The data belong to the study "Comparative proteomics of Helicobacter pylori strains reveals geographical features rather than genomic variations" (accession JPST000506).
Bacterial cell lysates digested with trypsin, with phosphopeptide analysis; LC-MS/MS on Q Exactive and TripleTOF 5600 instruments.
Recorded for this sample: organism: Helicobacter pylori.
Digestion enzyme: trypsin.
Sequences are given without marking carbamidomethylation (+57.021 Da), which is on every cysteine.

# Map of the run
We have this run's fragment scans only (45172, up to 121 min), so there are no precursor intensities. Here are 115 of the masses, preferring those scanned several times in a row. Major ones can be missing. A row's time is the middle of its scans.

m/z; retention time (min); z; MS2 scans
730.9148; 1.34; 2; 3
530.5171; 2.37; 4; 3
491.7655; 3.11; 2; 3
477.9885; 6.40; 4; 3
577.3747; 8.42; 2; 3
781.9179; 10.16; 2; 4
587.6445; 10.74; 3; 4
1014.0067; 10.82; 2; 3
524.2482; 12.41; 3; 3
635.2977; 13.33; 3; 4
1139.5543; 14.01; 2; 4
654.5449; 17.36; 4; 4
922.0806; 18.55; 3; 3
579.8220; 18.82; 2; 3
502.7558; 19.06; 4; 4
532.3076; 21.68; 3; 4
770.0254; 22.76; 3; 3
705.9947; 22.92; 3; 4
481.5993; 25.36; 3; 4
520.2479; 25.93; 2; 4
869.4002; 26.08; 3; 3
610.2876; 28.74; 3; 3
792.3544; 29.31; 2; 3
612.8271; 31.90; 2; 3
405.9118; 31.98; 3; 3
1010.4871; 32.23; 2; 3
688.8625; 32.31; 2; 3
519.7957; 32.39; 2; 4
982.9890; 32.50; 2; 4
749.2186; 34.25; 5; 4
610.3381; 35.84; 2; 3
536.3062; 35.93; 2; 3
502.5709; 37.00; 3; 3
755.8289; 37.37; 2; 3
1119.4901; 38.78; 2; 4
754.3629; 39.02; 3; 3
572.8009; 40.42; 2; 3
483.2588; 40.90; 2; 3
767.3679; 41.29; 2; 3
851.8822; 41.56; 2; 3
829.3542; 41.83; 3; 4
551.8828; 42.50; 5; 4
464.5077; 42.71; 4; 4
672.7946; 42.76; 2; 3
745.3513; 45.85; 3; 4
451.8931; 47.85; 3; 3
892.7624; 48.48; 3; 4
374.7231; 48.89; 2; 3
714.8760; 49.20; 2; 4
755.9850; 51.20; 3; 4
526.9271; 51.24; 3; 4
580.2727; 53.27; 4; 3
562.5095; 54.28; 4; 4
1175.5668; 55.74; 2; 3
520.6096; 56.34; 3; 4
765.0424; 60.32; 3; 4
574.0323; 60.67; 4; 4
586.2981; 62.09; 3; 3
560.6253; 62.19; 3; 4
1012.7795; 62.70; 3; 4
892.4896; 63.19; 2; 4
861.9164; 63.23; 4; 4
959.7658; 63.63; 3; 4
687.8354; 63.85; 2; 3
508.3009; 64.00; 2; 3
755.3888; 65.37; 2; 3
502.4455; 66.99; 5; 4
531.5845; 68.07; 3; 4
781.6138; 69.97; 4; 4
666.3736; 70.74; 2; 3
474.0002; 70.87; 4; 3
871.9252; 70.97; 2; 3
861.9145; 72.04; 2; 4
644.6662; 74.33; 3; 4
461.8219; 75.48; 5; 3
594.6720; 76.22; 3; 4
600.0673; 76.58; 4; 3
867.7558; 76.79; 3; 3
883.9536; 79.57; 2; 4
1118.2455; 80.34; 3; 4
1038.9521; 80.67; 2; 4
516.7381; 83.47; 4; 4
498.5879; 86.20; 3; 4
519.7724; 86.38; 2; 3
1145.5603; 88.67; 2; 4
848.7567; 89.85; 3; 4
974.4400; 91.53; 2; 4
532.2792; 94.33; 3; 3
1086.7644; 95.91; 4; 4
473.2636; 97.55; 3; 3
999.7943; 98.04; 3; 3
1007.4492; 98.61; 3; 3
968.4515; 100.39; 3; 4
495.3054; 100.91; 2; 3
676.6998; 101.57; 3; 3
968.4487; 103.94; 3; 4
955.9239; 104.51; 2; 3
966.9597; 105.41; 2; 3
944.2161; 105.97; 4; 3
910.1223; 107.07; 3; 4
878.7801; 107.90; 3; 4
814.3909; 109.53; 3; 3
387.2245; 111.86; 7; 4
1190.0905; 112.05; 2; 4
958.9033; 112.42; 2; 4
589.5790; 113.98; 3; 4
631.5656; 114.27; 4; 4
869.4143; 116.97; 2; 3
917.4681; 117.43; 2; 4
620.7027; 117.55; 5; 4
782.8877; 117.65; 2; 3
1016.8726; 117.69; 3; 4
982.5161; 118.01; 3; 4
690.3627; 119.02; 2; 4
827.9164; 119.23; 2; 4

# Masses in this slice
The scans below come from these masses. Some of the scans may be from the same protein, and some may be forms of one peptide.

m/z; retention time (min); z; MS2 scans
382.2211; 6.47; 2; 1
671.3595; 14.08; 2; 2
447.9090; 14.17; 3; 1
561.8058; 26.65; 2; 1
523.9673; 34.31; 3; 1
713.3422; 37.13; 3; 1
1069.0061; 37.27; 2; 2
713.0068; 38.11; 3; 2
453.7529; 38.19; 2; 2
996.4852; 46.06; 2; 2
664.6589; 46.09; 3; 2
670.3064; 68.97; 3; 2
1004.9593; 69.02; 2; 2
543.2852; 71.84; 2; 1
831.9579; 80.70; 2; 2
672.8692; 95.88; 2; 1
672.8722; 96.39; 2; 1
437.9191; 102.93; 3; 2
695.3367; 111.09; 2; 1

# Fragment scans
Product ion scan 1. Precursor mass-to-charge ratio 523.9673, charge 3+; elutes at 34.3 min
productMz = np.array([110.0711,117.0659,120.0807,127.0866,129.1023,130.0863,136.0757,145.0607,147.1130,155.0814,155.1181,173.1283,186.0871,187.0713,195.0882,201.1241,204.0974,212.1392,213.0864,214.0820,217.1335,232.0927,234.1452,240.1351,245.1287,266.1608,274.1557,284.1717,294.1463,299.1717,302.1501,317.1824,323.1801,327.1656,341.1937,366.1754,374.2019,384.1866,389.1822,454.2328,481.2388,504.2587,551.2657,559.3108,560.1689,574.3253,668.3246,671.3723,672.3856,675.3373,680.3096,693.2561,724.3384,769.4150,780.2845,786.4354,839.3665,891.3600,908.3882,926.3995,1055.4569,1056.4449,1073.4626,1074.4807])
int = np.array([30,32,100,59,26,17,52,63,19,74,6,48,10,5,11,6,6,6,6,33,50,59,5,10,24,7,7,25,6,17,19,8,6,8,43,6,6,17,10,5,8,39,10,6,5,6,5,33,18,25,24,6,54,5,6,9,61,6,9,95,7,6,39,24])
Top candidate: KLSETLNIPLNEAK
Estimated probability: 90%
From: a variant or close relative of DNA polymerase I (polA, P56105)
Annotation: y6 671.3723, y1-H2O 129.1023, y1 147.1130, b6 672.3856, y1-NH3 130.0863, b7 786.4354, b5 559.3108, y2-NH3 201.1241, y5 574.3253, b7-NH3 769.4150

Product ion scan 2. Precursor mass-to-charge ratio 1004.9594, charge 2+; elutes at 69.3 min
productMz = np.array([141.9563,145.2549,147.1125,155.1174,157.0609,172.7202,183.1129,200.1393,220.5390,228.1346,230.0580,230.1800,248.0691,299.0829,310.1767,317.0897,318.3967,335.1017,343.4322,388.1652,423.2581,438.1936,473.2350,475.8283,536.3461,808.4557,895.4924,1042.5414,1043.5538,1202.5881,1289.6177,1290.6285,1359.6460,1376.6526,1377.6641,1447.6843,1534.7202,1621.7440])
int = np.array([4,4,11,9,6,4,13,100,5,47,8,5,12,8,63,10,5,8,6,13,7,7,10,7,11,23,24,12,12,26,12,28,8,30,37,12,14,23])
Top candidate: NICSSASSCFSGSQLIYK
Estimated probability: 99%
From: a variant or close relative of Outer membrane protein (EGM89_03375, A0AB74KM56)
Annotation: a2 200.1393, y2 310.1767, b2 228.1346, y12 isotope 1377.6641, y12 1376.6526, y10 1202.5881, y8 895.4924, y7 808.4557, y15 1621.7440, y14 1534.7202, b3 388.1652, y13 1447.6843, y11 1289.6177, CS internal 248.0691, y4 536.3461, y1 147.1125, CSS-H2O internal 317.0897, CS-H2O internal 230.0580, CSS internal 335.1017, y3 423.2581

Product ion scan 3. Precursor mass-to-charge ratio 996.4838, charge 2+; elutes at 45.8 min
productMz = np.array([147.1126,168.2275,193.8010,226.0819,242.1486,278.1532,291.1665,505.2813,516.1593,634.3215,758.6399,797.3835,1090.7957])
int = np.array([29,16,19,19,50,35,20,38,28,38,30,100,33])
Top candidate: IQQNNNNQQLYENIMK
Estimated probability: 90%
From: Outer membrane protein (EGM89_03375, A0AB74KM56)
Annotation: y6 797.3835, b2 242.1486, y4 505.2813, y5 634.3215, y2 278.1532, y1 147.1126

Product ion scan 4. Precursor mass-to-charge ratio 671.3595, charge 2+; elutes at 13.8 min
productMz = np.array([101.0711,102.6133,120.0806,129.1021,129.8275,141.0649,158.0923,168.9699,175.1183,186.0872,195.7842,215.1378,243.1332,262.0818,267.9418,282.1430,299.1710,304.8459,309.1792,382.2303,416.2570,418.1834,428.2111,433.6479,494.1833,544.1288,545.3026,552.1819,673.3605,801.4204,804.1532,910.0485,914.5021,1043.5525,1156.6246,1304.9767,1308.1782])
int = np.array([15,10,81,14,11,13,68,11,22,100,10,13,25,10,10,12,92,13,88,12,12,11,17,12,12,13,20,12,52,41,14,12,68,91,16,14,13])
Top candidate: NALELQQEIQR
Estimated probability: 99%
From: a variant or close relative of DNA polymerase I (polA, P56105)
Annotation: b2 186.0872, b3 299.1710, y8 1043.5525, y7 914.5021, a2 158.0923, y5 673.3605, y6 801.4204, LE internal 243.1332, y1 175.1183, y4 545.3026, b4 428.2111, y9 1156.6246, Imm-Q 101.0711, LE-CO internal 215.1378, b3-NH3 282.1430, y3 416.2570

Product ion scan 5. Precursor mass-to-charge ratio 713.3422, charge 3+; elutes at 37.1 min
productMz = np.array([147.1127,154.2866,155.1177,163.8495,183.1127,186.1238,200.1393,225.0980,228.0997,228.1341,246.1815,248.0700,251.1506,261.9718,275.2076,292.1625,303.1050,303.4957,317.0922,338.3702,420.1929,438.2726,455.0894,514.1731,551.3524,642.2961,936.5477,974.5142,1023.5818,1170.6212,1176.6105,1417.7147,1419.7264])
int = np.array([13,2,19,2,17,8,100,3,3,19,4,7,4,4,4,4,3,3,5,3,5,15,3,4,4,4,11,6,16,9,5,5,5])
Top candidate: NICSSASSCFSGSQLIYKK via the M+1 peak
Estimated probability: 90%
From: a variant or close relative of Outer membrane protein (EGM89_03375, A0AB74KM56)
Annotation: a2 200.1393, b2 228.1341, y9 1023.5818, y3 438.2726, y1 147.1127, y8 936.5477, CS internal 248.0700, y12 1417.7147, y2 275.2076, y4 551.3524

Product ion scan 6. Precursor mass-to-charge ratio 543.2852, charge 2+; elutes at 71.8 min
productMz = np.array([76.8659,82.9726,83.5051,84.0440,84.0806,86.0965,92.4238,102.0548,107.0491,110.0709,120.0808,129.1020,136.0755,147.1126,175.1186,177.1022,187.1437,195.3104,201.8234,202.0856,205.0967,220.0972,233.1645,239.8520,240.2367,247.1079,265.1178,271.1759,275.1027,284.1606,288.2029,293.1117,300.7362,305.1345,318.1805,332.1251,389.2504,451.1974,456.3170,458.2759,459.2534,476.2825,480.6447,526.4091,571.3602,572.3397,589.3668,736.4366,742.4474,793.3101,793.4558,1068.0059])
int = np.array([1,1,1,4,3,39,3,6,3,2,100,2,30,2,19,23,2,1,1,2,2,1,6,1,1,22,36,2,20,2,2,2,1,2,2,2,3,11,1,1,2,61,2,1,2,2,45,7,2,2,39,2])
Top candidate: EYGFISTLR
Estimated probability: 99%
From: DNA polymerase I (polA, P56105)
Annotation: Imm-F 120.0808, y4 476.2825, y5 589.3668, Imm-L/I 86.0965, y7 793.4558, a2 265.1178, Imm-Y 136.0755, GF-CO internal 177.1022, b2-H2O 275.1027, y1 175.1186, y6 736.4366, a1 102.0548, Imm-E-H2O 84.0440, y3 389.2504, b3-H2O 332.1251, GF internal 205.0967, b2 293.1117, y4-NH3 459.2534, y2 288.2029, y5-NH3 572.3397, y2-NH3 271.1759, GFI internal 318.1805, y5-H2O 571.3602, y4-H2O 458.2759

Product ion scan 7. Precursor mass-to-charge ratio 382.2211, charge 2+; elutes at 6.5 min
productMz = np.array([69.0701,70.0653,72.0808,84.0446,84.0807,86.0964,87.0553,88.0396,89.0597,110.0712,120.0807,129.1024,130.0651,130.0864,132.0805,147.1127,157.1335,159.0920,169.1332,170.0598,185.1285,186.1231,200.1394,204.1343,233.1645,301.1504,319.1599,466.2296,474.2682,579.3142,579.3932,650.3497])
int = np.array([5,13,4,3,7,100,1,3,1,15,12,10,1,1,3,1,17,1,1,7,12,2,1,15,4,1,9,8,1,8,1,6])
Top candidate: IALFDGK
Estimated probability: 99%
From: DNA polymerase I (polA, P56105)
Annotation: Imm-L/I 86.0964, a2 157.1335, y2 204.1343, b2 185.1285, Imm-F 120.0807, y1-H2O 129.1024, y3 319.1599, y4 466.2296, y5 579.3142, Imm-K-NH3 84.0807, y6 650.3497, Imm-D 88.0396, y2-H2O 186.1231, y1-NH3 130.0864, y1 147.1127, y3-H2O 301.1504

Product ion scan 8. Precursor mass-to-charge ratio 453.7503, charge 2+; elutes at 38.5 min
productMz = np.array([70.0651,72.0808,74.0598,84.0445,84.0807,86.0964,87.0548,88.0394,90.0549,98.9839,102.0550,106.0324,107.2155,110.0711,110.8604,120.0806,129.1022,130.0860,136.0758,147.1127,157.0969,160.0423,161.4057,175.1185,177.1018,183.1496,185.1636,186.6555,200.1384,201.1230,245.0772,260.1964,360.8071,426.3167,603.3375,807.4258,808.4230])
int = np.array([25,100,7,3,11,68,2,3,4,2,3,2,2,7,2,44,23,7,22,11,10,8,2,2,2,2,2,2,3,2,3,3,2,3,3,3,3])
Top candidate: VGFDEVLK
Estimated probability: 95%
From: DNA polymerase I (polA, P56105)
Annotation: Imm-V 72.0808, Imm-L/I 86.0964, Imm-F 120.0806, a2 129.1022, Imm-K-NH3 84.0807, y1 147.1127, b2 157.0969, y1-NH3 130.0860, Imm-E 102.0550, y7 807.4258, y2 260.1964, y5 603.3375, Imm-E-H2O 84.0445, DE internal 245.0772, Imm-D 88.0394

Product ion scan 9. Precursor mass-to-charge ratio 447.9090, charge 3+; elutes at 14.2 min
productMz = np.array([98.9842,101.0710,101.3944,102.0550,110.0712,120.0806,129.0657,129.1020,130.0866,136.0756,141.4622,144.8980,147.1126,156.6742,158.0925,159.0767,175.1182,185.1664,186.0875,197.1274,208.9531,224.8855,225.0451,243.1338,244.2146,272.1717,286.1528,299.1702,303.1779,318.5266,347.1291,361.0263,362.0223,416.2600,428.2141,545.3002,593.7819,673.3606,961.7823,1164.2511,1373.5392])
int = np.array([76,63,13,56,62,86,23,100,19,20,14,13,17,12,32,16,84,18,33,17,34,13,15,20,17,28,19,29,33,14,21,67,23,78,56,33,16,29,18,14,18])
The same neutral mass as scan 4, at another charge and at about the same time. Shared peaks include that scan's b2, b3, b4, y1, y3, y4 and y5.
Top candidate: NALELQQEIQR
Estimated probability: 99%
From: a variant or close relative of DNA polymerase I (polA, P56105)
Annotation: y1 175.1182, y3 416.2600, Imm-Q 101.0710, Imm-E 102.0550, b4 428.2141, y4 545.3002, b2 186.0875, y2 303.1779, a2 158.0925, b3 299.1702, y5 673.3606, y2-NH3 286.1528

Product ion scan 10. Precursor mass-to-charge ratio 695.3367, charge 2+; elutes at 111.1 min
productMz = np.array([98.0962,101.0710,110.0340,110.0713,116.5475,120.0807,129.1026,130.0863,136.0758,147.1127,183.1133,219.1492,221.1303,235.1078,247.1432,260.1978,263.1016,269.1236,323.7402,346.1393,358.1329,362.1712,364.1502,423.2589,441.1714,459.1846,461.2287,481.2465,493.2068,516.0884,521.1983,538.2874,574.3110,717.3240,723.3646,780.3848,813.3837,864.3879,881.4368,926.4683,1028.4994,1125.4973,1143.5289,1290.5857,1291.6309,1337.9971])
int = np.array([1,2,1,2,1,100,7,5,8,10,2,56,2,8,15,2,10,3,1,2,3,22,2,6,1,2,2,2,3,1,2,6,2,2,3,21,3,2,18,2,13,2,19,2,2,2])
Top candidate: VFDFTGANDYIK
Estimated probability: 99%
From: a variant or close relative of DNA polymerase I (polA, P56105)
Annotation: Imm-F 120.0807, a2 219.1492, b3 362.1712, y7 780.3848, y10 1143.5289, y8 881.4368, b2 247.1432, y9 1028.4994, y1 147.1127, FD internal 263.1016, FD-CO internal 235.1078, Imm-Y 136.0758, y1-H2O 129.1026, y4 538.2874, y3 423.2589, y1-NH3 130.0863, y6 723.3646, GAND internal 358.1329, DFT internal 364.1502, y2 260.1978, y11 1290.5857, DFT-H2O internal 346.1393

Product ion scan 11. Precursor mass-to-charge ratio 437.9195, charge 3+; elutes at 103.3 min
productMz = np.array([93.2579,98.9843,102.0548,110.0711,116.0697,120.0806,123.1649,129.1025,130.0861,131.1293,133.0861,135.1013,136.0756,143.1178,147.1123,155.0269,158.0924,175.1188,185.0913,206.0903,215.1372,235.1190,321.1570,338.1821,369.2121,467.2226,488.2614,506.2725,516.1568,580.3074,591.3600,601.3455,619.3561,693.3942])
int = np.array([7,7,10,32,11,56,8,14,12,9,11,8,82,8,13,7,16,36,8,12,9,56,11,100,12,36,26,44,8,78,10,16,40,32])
Top candidate: HPSIALILEYR
Estimated probability: 99%
From: DNA polymerase I (polA, P56105)
Annotation: y2 338.1821, Imm-Y 136.0756, y4 580.3074, b2 235.1190, b5 506.2725, b6 619.3561, y1 175.1188, y3 467.2226, y5 693.3942, Imm-H 110.0711, b5-H2O 488.2614, b6-H2O 601.3455, y1-NH3 158.0924, PSIA internal 369.2121, y2-NH3 321.1570, a6 591.3600, Imm-E 102.0548, PS internal 185.0913

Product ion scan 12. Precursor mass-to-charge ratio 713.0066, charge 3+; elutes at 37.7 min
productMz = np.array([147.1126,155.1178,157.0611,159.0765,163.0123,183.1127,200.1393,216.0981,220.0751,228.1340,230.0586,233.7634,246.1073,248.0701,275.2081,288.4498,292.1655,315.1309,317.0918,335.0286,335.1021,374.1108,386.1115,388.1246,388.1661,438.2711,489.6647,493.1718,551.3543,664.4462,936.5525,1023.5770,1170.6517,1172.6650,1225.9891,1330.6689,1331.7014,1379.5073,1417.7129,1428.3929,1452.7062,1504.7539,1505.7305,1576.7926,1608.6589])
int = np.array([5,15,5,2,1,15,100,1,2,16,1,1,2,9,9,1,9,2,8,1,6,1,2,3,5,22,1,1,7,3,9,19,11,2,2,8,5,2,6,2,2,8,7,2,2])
Relative to scan 2, this peptide measures about 128.09 Da heavier. Shared peaks include that scan's b2, b3 and y1. Moved by the same mass: scan 2's y2 to 438.2711 (y3 here), y3 to 551.3543 (y4 here), y7 to 936.5525 (y8 here), y8 to 1023.5770 (y9 here), y11 to 1417.7129 (y12 here).
Top candidate: NICSSASSCFSGSQLIYKK
Estimated probability: 99%
From: a variant or close relative of Outer membrane protein (EGM89_03375, A0AB74KM56)
Annotation: a2 200.1393, y3 438.2711, y9 1023.5770, b2 228.1340, y10 1170.6517, YK internal 292.1655, y2 275.2081, y8 936.5525, CS internal 248.0701, y13 1504.7539, CSS-H2O internal 317.0918, y4 551.3543, y12 1417.7129, CSS internal 335.1021, b3 388.1661, y1 147.1126, CS-CO internal 220.0751, SSA internal 246.1073, SA internal 159.0765, CS-H2O internal 230.0586, SQ internal 216.0981

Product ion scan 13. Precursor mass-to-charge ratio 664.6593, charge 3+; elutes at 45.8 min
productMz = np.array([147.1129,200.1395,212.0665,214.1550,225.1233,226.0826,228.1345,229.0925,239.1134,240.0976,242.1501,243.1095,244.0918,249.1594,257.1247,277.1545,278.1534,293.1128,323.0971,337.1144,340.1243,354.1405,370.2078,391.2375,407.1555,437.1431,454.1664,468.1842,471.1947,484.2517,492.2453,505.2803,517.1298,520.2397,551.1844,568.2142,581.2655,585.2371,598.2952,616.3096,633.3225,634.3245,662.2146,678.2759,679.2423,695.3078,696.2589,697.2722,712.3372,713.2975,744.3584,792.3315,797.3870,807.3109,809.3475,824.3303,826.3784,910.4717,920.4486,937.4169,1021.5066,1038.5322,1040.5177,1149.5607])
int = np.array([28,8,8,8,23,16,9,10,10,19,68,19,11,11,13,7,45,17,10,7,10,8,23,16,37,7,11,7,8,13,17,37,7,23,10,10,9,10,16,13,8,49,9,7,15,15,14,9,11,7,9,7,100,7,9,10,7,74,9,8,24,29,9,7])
Same neutral mass as scan 3, in a different charge state and at about the same time. Shared peaks include that scan's b2, y1, y2, y4, y5 and y6.
Top candidate: IQQNNNNQQLYENIMK
Estimated probability: 99%
From: Outer membrane protein (EGM89_03375, A0AB74KM56)
Annotation: y6 797.3870, y7 910.4717, b2 242.1501, y5 634.3245, y2 278.1534, y4 505.2803, YEN internal 407.1555, y8 1038.5322, y1 147.1129, y8-NH3 1021.5066, LYEN internal 520.2397, b2-NH3 225.1233, b3 370.2078, QN internal 243.1095, YE internal 293.1128, EN-H2O internal 226.0826, b5 598.2952, y3 391.2375, b6-NH3 695.3078, y5-H2O 616.3096, b4 484.2517, QQ internal 257.1247, LY-CO internal 249.1594, b6 712.3372, EN internal 244.0918, NN internal 229.0925, b7-NH3 809.3475, NI internal 228.1345, b5-NH3 581.2655, NI-CO internal 200.1395, QNNN internal 471.1947, a2 214.1550, b8-NH3 937.4169, y9-NH3 1149.5607, b7 826.3784, LY internal 277.1545

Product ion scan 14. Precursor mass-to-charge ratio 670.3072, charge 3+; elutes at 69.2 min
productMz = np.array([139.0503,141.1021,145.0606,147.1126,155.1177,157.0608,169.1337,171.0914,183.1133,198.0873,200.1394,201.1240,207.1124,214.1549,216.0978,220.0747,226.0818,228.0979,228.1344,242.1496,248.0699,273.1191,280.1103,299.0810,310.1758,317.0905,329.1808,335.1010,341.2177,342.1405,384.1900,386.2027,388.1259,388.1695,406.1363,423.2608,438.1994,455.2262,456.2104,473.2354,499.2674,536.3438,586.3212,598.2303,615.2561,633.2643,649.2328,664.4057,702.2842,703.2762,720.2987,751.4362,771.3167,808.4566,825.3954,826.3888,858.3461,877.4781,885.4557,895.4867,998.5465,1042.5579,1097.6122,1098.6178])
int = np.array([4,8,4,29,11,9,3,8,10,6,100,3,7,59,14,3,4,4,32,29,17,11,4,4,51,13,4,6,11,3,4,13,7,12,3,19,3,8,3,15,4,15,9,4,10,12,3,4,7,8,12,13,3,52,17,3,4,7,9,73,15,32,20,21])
Same neutral mass as scan 2, in a different charge state and at about the same time. Shared peaks include scan 2's b2, b3, y1, y2, y3, y4, y7 and y8.
Top candidate: NICSSASSCFSGSQLIYK
Estimated probability: 99%
From: a variant or close relative of Outer membrane protein (EGM89_03375, A0AB74KM56)
Annotation: a2 200.1394, y8 895.4867, QL-CO internal 214.1549, y7 808.4566, y2 310.1758, b2 228.1344, y9 1042.5579, y1 147.1126, QL internal 242.1496, y3 423.2608, CS internal 248.0699, y4 536.3438, SQ internal 216.0978, y6 751.4362, CSS-H2O internal 317.0905, GSQL internal 386.2027, b3 388.1695, b6 633.2643, b7 720.2987, GSQ internal 273.1191, b6-H2O 615.2561, b7-NH3 703.2762, b7-H2O 702.2842, y8-H2O 877.4781, CSS internal 335.1010, SQ-H2O internal 198.0873, y5 664.4057, SQL internal 329.1808, SG internal 145.0606, CSSA internal 406.1363, CS-CO internal 220.0747

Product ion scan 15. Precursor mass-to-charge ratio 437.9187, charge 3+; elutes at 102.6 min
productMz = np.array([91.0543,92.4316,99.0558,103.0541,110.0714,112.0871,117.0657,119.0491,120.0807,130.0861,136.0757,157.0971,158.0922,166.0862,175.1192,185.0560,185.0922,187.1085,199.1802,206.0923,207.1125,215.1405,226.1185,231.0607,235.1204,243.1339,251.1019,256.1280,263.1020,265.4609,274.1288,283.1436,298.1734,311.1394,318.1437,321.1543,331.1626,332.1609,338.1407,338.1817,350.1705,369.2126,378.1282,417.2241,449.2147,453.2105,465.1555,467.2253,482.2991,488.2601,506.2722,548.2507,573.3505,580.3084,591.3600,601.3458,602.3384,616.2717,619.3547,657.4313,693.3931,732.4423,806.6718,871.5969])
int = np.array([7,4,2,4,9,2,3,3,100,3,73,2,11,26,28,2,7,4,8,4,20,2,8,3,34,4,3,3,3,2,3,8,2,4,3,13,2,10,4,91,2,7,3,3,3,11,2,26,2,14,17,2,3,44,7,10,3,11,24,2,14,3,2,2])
Same precursor as scan 11. The peaks in common include that scan's b2, b5, b6, y1, y2, y3, y4 and y5.
Top candidate: HPSIALILEYR
Estimated probability: 99%
From: DNA polymerase I (polA, P56105)
Annotation: y2 338.1817, Imm-Y 136.0757, y4 580.3084, b2 235.1204, y1 175.1192, y3 467.2253, b6 619.3547, b5 506.2722, b5-H2O 488.2601, y5 693.3931, y2-NH3 321.1543, y1-NH3 158.0922, b6-H2O 601.3458, Imm-H 110.0714, PSIA internal 369.2126, PS internal 185.0922, a6 591.3600, LE internal 243.1339, b4-H2O 417.2241, b7 732.4423, y3-H2O 449.2147, Imm-R-NH3 112.0871, PSIAL internal 482.2991, PS-CO internal 157.0971, LE-CO internal 215.1405, PSI internal 298.1734

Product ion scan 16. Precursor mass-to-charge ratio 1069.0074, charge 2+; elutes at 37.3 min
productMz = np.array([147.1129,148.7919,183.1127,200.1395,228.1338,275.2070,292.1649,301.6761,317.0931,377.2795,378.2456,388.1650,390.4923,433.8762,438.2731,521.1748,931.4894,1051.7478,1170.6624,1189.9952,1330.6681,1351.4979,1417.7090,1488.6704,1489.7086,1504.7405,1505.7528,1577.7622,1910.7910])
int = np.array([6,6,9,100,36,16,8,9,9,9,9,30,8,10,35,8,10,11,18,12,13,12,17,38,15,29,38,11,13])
The same neutral mass as scan 12, at another charge and at about the same time. Recurring here: scan 12's b2, b3, y1, y2, y3, y10, y12 and y13.
Top candidate: NICSSASSCFSGSQLIYKK
Estimated probability: 99%
From: a variant or close relative of Outer membrane protein (EGM89_03375, A0AB74KM56)
Annotation: a2 200.1395, y13 isotope 1505.7528, b2 228.1338, y3 438.2731, b3 388.1650, y13 1504.7405, y10 1170.6624, y12 1417.7090, y2 275.2070, y11 1330.6681, YK internal 292.1649, y1 147.1129

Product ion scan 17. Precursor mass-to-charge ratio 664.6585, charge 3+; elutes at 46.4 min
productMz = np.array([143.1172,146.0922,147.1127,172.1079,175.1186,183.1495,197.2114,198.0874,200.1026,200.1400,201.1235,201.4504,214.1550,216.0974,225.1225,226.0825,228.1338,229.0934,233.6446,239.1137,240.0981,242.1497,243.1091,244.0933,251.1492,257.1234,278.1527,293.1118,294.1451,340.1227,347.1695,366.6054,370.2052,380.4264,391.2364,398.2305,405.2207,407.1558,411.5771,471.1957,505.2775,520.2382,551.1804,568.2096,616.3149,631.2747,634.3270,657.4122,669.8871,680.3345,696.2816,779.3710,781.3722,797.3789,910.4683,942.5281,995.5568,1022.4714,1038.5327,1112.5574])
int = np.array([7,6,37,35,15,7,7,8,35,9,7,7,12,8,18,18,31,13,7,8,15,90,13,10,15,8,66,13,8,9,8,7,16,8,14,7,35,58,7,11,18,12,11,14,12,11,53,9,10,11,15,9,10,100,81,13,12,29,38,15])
Same neutral mass as scan 3, in a different charge state. Shared peaks include that scan's b2, y1, y2, y4, y5 and y6.
Top candidate: IQQNNNNQQLYENIMK
Estimated probability: 99%
From: Outer membrane protein (EGM89_03375, A0AB74KM56)
Annotation: y6 797.3789, b2 242.1497, y7 910.4683, y2 278.1527, YEN internal 407.1558, y5 634.3270, y8 1038.5327, y1 147.1127, NI internal 228.1338, y4 505.2775, b2-NH3 225.1225, EN-H2O internal 226.0825, b3 370.2052, y3 391.2364, YE internal 293.1118, NN internal 229.0934, QN internal 243.1091, a2 214.1550, LYEN internal 520.2382, y5-H2O 616.3149, QNNN internal 471.1957, EN internal 244.0933, y6-H2O 779.3710, NI-CO internal 200.1400, EN-CO internal 216.0974, QQ internal 257.1234

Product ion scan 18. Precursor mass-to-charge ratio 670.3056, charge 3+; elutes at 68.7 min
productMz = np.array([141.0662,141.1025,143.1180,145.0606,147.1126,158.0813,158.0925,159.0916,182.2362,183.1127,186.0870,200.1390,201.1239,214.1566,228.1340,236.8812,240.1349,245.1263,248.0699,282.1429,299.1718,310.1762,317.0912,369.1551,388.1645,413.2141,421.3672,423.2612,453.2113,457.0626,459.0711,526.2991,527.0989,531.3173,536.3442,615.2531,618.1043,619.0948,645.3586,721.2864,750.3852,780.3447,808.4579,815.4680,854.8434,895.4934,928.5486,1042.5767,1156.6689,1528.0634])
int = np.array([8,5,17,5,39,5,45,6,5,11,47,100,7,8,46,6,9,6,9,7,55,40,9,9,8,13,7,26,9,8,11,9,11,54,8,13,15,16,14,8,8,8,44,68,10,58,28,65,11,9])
Same precursor as scan 14. Recurring here: that scan's b2, b3, y1, y2, y3, y4, y7 and y8.
Top candidate: NICSSASSCFSGSQLIYK
Estimated probability: 99%
From: a variant or close relative of Outer membrane protein (EGM89_03375, A0AB74KM56)
Annotation: a2 200.1390, y8 895.4934, b2 228.1340, y7 808.4579, y2 310.1762, y1 147.1126, y3 423.2612, b6-H2O 615.2531, CS internal 248.0699, y4 536.3442, b3 388.1645, SG internal 145.0606
Another precursor seems to contribute: NALNLGLNPSSIK (2+), giving b2 186.0870, b3 299.1718, b4 413.2141, b5 526.2991, y5 531.3173, y6 645.3586, y8 815.4680, y9 928.5486

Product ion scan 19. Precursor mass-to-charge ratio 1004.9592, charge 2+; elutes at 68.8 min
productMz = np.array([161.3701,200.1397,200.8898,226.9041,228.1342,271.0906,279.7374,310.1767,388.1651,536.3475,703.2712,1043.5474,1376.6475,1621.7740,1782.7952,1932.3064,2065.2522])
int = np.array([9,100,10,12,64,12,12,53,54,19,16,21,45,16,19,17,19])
Same precursor as scan 2. Shared peaks include that scan's b2, b3, y2, y4, y12 and y15.
Top candidate: NICSSASSCFSGSQLIYK
Estimated probability: 90%
From: a variant or close relative of Outer membrane protein (EGM89_03375, A0AB74KM56)
Annotation: a2 200.1397, b2 228.1342, b3 388.1651, y2 310.1767, y12 1376.6475, y4 536.3475, y15 1621.7740, b7-NH3 703.2712

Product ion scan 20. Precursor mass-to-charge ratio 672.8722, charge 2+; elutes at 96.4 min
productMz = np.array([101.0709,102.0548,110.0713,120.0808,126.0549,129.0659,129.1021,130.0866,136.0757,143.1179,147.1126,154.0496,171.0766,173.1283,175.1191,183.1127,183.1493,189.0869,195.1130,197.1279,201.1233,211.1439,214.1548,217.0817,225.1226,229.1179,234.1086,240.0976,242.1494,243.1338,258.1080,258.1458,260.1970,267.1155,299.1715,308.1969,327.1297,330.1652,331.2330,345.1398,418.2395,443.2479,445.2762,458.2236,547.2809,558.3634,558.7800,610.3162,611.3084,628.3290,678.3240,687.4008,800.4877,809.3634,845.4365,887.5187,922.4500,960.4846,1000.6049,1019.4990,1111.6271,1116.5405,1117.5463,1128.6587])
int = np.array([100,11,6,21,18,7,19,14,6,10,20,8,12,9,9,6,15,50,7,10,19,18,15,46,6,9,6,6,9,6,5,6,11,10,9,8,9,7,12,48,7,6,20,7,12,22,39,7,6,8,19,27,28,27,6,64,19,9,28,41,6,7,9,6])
Top candidate: SEQLSLELNALK
Estimated probability: 99%
From: a variant or close relative of DNA polymerase I (polA, P56105)
Annotation: Imm-Q 101.0709, y8 887.5187, a2 189.0869, b3 345.1398, b2 217.0817, y7 800.4877, y9 1000.6049, y6 687.4008, y5 558.3634, y1 147.1126, y4 445.2762, y1-H2O 129.1021, y1-NH3 130.0866, y3 331.2330, Imm-E 102.0548, y2 260.1970, LNA internal 299.1715, b3-H2O 327.1297, b4 458.2236, SLE internal 330.1652, y10-NH3 1111.6271, LSLE internal 443.2479, y10 1128.6587

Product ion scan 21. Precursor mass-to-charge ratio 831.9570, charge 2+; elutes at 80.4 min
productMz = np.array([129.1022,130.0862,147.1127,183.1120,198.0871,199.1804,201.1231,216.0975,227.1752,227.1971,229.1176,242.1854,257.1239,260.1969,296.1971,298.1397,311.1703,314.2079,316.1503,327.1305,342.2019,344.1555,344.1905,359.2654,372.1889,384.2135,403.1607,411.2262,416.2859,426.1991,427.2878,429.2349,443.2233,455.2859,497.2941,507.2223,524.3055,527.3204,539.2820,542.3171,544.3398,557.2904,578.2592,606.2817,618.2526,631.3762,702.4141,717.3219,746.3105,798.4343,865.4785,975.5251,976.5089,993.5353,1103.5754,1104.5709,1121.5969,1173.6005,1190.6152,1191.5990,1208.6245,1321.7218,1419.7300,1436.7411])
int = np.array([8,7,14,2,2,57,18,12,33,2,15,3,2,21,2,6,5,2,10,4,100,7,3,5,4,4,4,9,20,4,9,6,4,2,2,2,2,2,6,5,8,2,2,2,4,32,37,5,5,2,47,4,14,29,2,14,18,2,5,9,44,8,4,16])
Top candidate: LLDLSQQYASQGVIK
Estimated probability: 99%
From: Outer membrane protein (EGM89_03375, A0AB74KM56)
Annotation: b3 342.2019, a2 199.1804, y8 865.4785, y11 1208.6245, y7 702.4141, b2 227.1752, y6 631.3762, y9 993.5353, y2 260.1969, y4 416.2859, y10 1121.5969, LS internal 201.1231, y13 1436.7411, LD internal 229.1176, y10-NH3 1104.5709, y1 147.1127, y9-NH3 976.5089, SQ internal 216.0975, DLS internal 316.1503, y11-NH3 1191.5990, a4 427.2878, y1-H2O 129.1022, y5 544.3398, y12 1321.7218, y1-NH3 130.0862, SQQ internal 344.1555, DLS-H2O internal 298.1397, LDLS internal 429.2349, b5 542.3171, y11-H2O 1190.6152, y3 359.2654, SQGV internal 372.1889, y9-H2O 975.5251, y2-H2O 242.1854, y5-NH3 527.3204, b4 455.2859, a3 314.2079, LS-H2O internal 183.1120, QQ internal 257.1239, b7 798.4343, SQQY internal 507.2223, y10-H2O 1103.5754, b5-H2O 524.3055, SQ-H2O internal 198.0871

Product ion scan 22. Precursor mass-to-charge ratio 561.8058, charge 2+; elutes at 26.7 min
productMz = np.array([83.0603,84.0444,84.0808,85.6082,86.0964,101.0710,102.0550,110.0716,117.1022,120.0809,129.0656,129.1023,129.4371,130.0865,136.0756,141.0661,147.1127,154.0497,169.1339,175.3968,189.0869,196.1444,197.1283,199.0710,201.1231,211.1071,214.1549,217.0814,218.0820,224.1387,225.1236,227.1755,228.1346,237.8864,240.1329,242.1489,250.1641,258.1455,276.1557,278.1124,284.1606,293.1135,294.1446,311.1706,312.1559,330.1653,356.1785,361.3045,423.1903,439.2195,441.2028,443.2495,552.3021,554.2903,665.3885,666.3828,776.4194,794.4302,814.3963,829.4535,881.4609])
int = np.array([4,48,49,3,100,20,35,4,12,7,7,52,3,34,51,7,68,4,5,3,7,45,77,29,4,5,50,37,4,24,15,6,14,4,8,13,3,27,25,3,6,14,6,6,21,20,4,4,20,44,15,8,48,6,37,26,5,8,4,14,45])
Top candidate: QLSEILYEK
Estimated probability: 99%
From: a variant or close relative of DNA polymerase I (polA, P56105)
Annotation: Imm-L/I 86.0964, y1 147.1127, y1-H2O 129.1023, Imm-Y 136.0756, a2 214.1549, Imm-K-NH3 84.0808, y4 552.3021, Imm-E-H2O 84.0444, y7 881.4609, y3 439.2195, SE internal 217.0814, y5 665.3885, Imm-E 102.0550, y1-NH3 130.0865, SE-H2O internal 199.0710, y2-H2O 258.1455, b6-H2O 666.3828, y2 276.1557, b2-H2O 224.1387, b3-NH3 312.1559, LSE internal 330.1653, a1 101.0710, b2-NH3 225.1236, b4-NH3 441.2028, b7-H2O 829.4535, YE internal 293.1135, b2 242.1489, y6 794.4302, LSEI internal 443.2495, SE-CO internal 189.0869, b3-H2O 311.1706, IL internal 227.1755, y6-H2O 776.4194, LS internal 201.1231

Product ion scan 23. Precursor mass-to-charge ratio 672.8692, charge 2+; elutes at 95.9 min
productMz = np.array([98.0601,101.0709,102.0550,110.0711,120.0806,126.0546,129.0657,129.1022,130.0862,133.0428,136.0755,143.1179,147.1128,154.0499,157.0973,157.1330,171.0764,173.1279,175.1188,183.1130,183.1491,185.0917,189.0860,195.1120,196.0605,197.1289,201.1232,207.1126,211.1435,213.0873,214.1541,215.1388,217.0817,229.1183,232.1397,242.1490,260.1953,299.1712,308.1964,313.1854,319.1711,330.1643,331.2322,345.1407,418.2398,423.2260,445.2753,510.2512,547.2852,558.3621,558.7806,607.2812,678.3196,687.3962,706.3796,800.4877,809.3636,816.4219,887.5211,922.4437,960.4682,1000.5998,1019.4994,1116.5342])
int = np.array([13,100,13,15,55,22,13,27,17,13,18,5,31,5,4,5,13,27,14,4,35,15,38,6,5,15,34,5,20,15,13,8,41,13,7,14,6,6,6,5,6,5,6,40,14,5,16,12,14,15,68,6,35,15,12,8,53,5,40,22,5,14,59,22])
The same precursor as scan 20. Recurring here: that scan's y2, y3, y4, y5, y6, y7, y8 and y9.
Top candidate: SEQLSLELNALK
Estimated probability: 99%
From: a variant or close relative of DNA polymerase I (polA, P56105)
Annotation: Imm-Q 101.0709, b2 217.0817, b3 345.1407, y8 887.5211, a2 189.0860, y1 147.1128, y1-H2O 129.1022, y1-NH3 130.0862, y4 445.2753, y5 558.3621, y6 687.3962, y9 1000.5998, Imm-E 102.0550, y7 800.4877, y3 331.2322, LNA internal 299.1712, y2 260.1953, SLE internal 330.1643

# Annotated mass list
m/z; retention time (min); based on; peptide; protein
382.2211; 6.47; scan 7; IALFDGK; polA
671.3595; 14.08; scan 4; NALELQQEIQR; a variant or close relative of polA
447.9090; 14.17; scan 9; NALELQQEIQR; a variant or close relative of polA
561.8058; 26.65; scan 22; QLSEILYEK; a variant or close relative of polA
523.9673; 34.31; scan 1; KLSETLNIPLNEAK; a variant or close relative of polA
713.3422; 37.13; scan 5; NICSSASSCFSGSQLIYKK via the M+1 peak; a variant or close relative of Outer membrane protein (A0AB74KM56)
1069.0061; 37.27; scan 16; NICSSASSCFSGSQLIYKK; a variant or close relative of Outer membrane protein (A0AB74KM56)
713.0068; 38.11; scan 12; NICSSASSCFSGSQLIYKK; a variant or close relative of Outer membrane protein (A0AB74KM56)
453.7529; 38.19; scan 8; VGFDEVLK; polA
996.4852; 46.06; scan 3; IQQNNNNQQLYENIMK; Outer membrane protein (A0AB74KM56)
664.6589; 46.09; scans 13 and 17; IQQNNNNQQLYENIMK; Outer membrane protein (A0AB74KM56)
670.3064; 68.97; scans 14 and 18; NICSSASSCFSGSQLIYK; a variant or close relative of Outer membrane protein (A0AB74KM56)
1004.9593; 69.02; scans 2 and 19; NICSSASSCFSGSQLIYK; a variant or close relative of Outer membrane protein (A0AB74KM56)
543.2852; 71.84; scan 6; EYGFISTLR; polA
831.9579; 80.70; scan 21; LLDLSQQYASQGVIK; Outer membrane protein (A0AB74KM56)
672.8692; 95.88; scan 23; SEQLSLELNALK; a variant or close relative of polA
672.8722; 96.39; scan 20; SEQLSLELNALK; a variant or close relative of polA
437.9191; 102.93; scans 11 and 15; HPSIALILEYR; polA
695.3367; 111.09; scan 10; VFDFTGANDYIK; a variant or close relative of polA

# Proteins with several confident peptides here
- Scans 1, 4, 6, 7, 8, 9, 10, 11, 15, 20, 22 and 23: 9 peptides of DNA polymerase I (polA, P56105) or of its close relatives.
- Scans 2, 3, 5, 12, 13, 14, 16, 17, 18, 19 and 21: 4 peptides of Outer membrane protein (EGM89_03375, A0AB74KM56) or of its close relatives.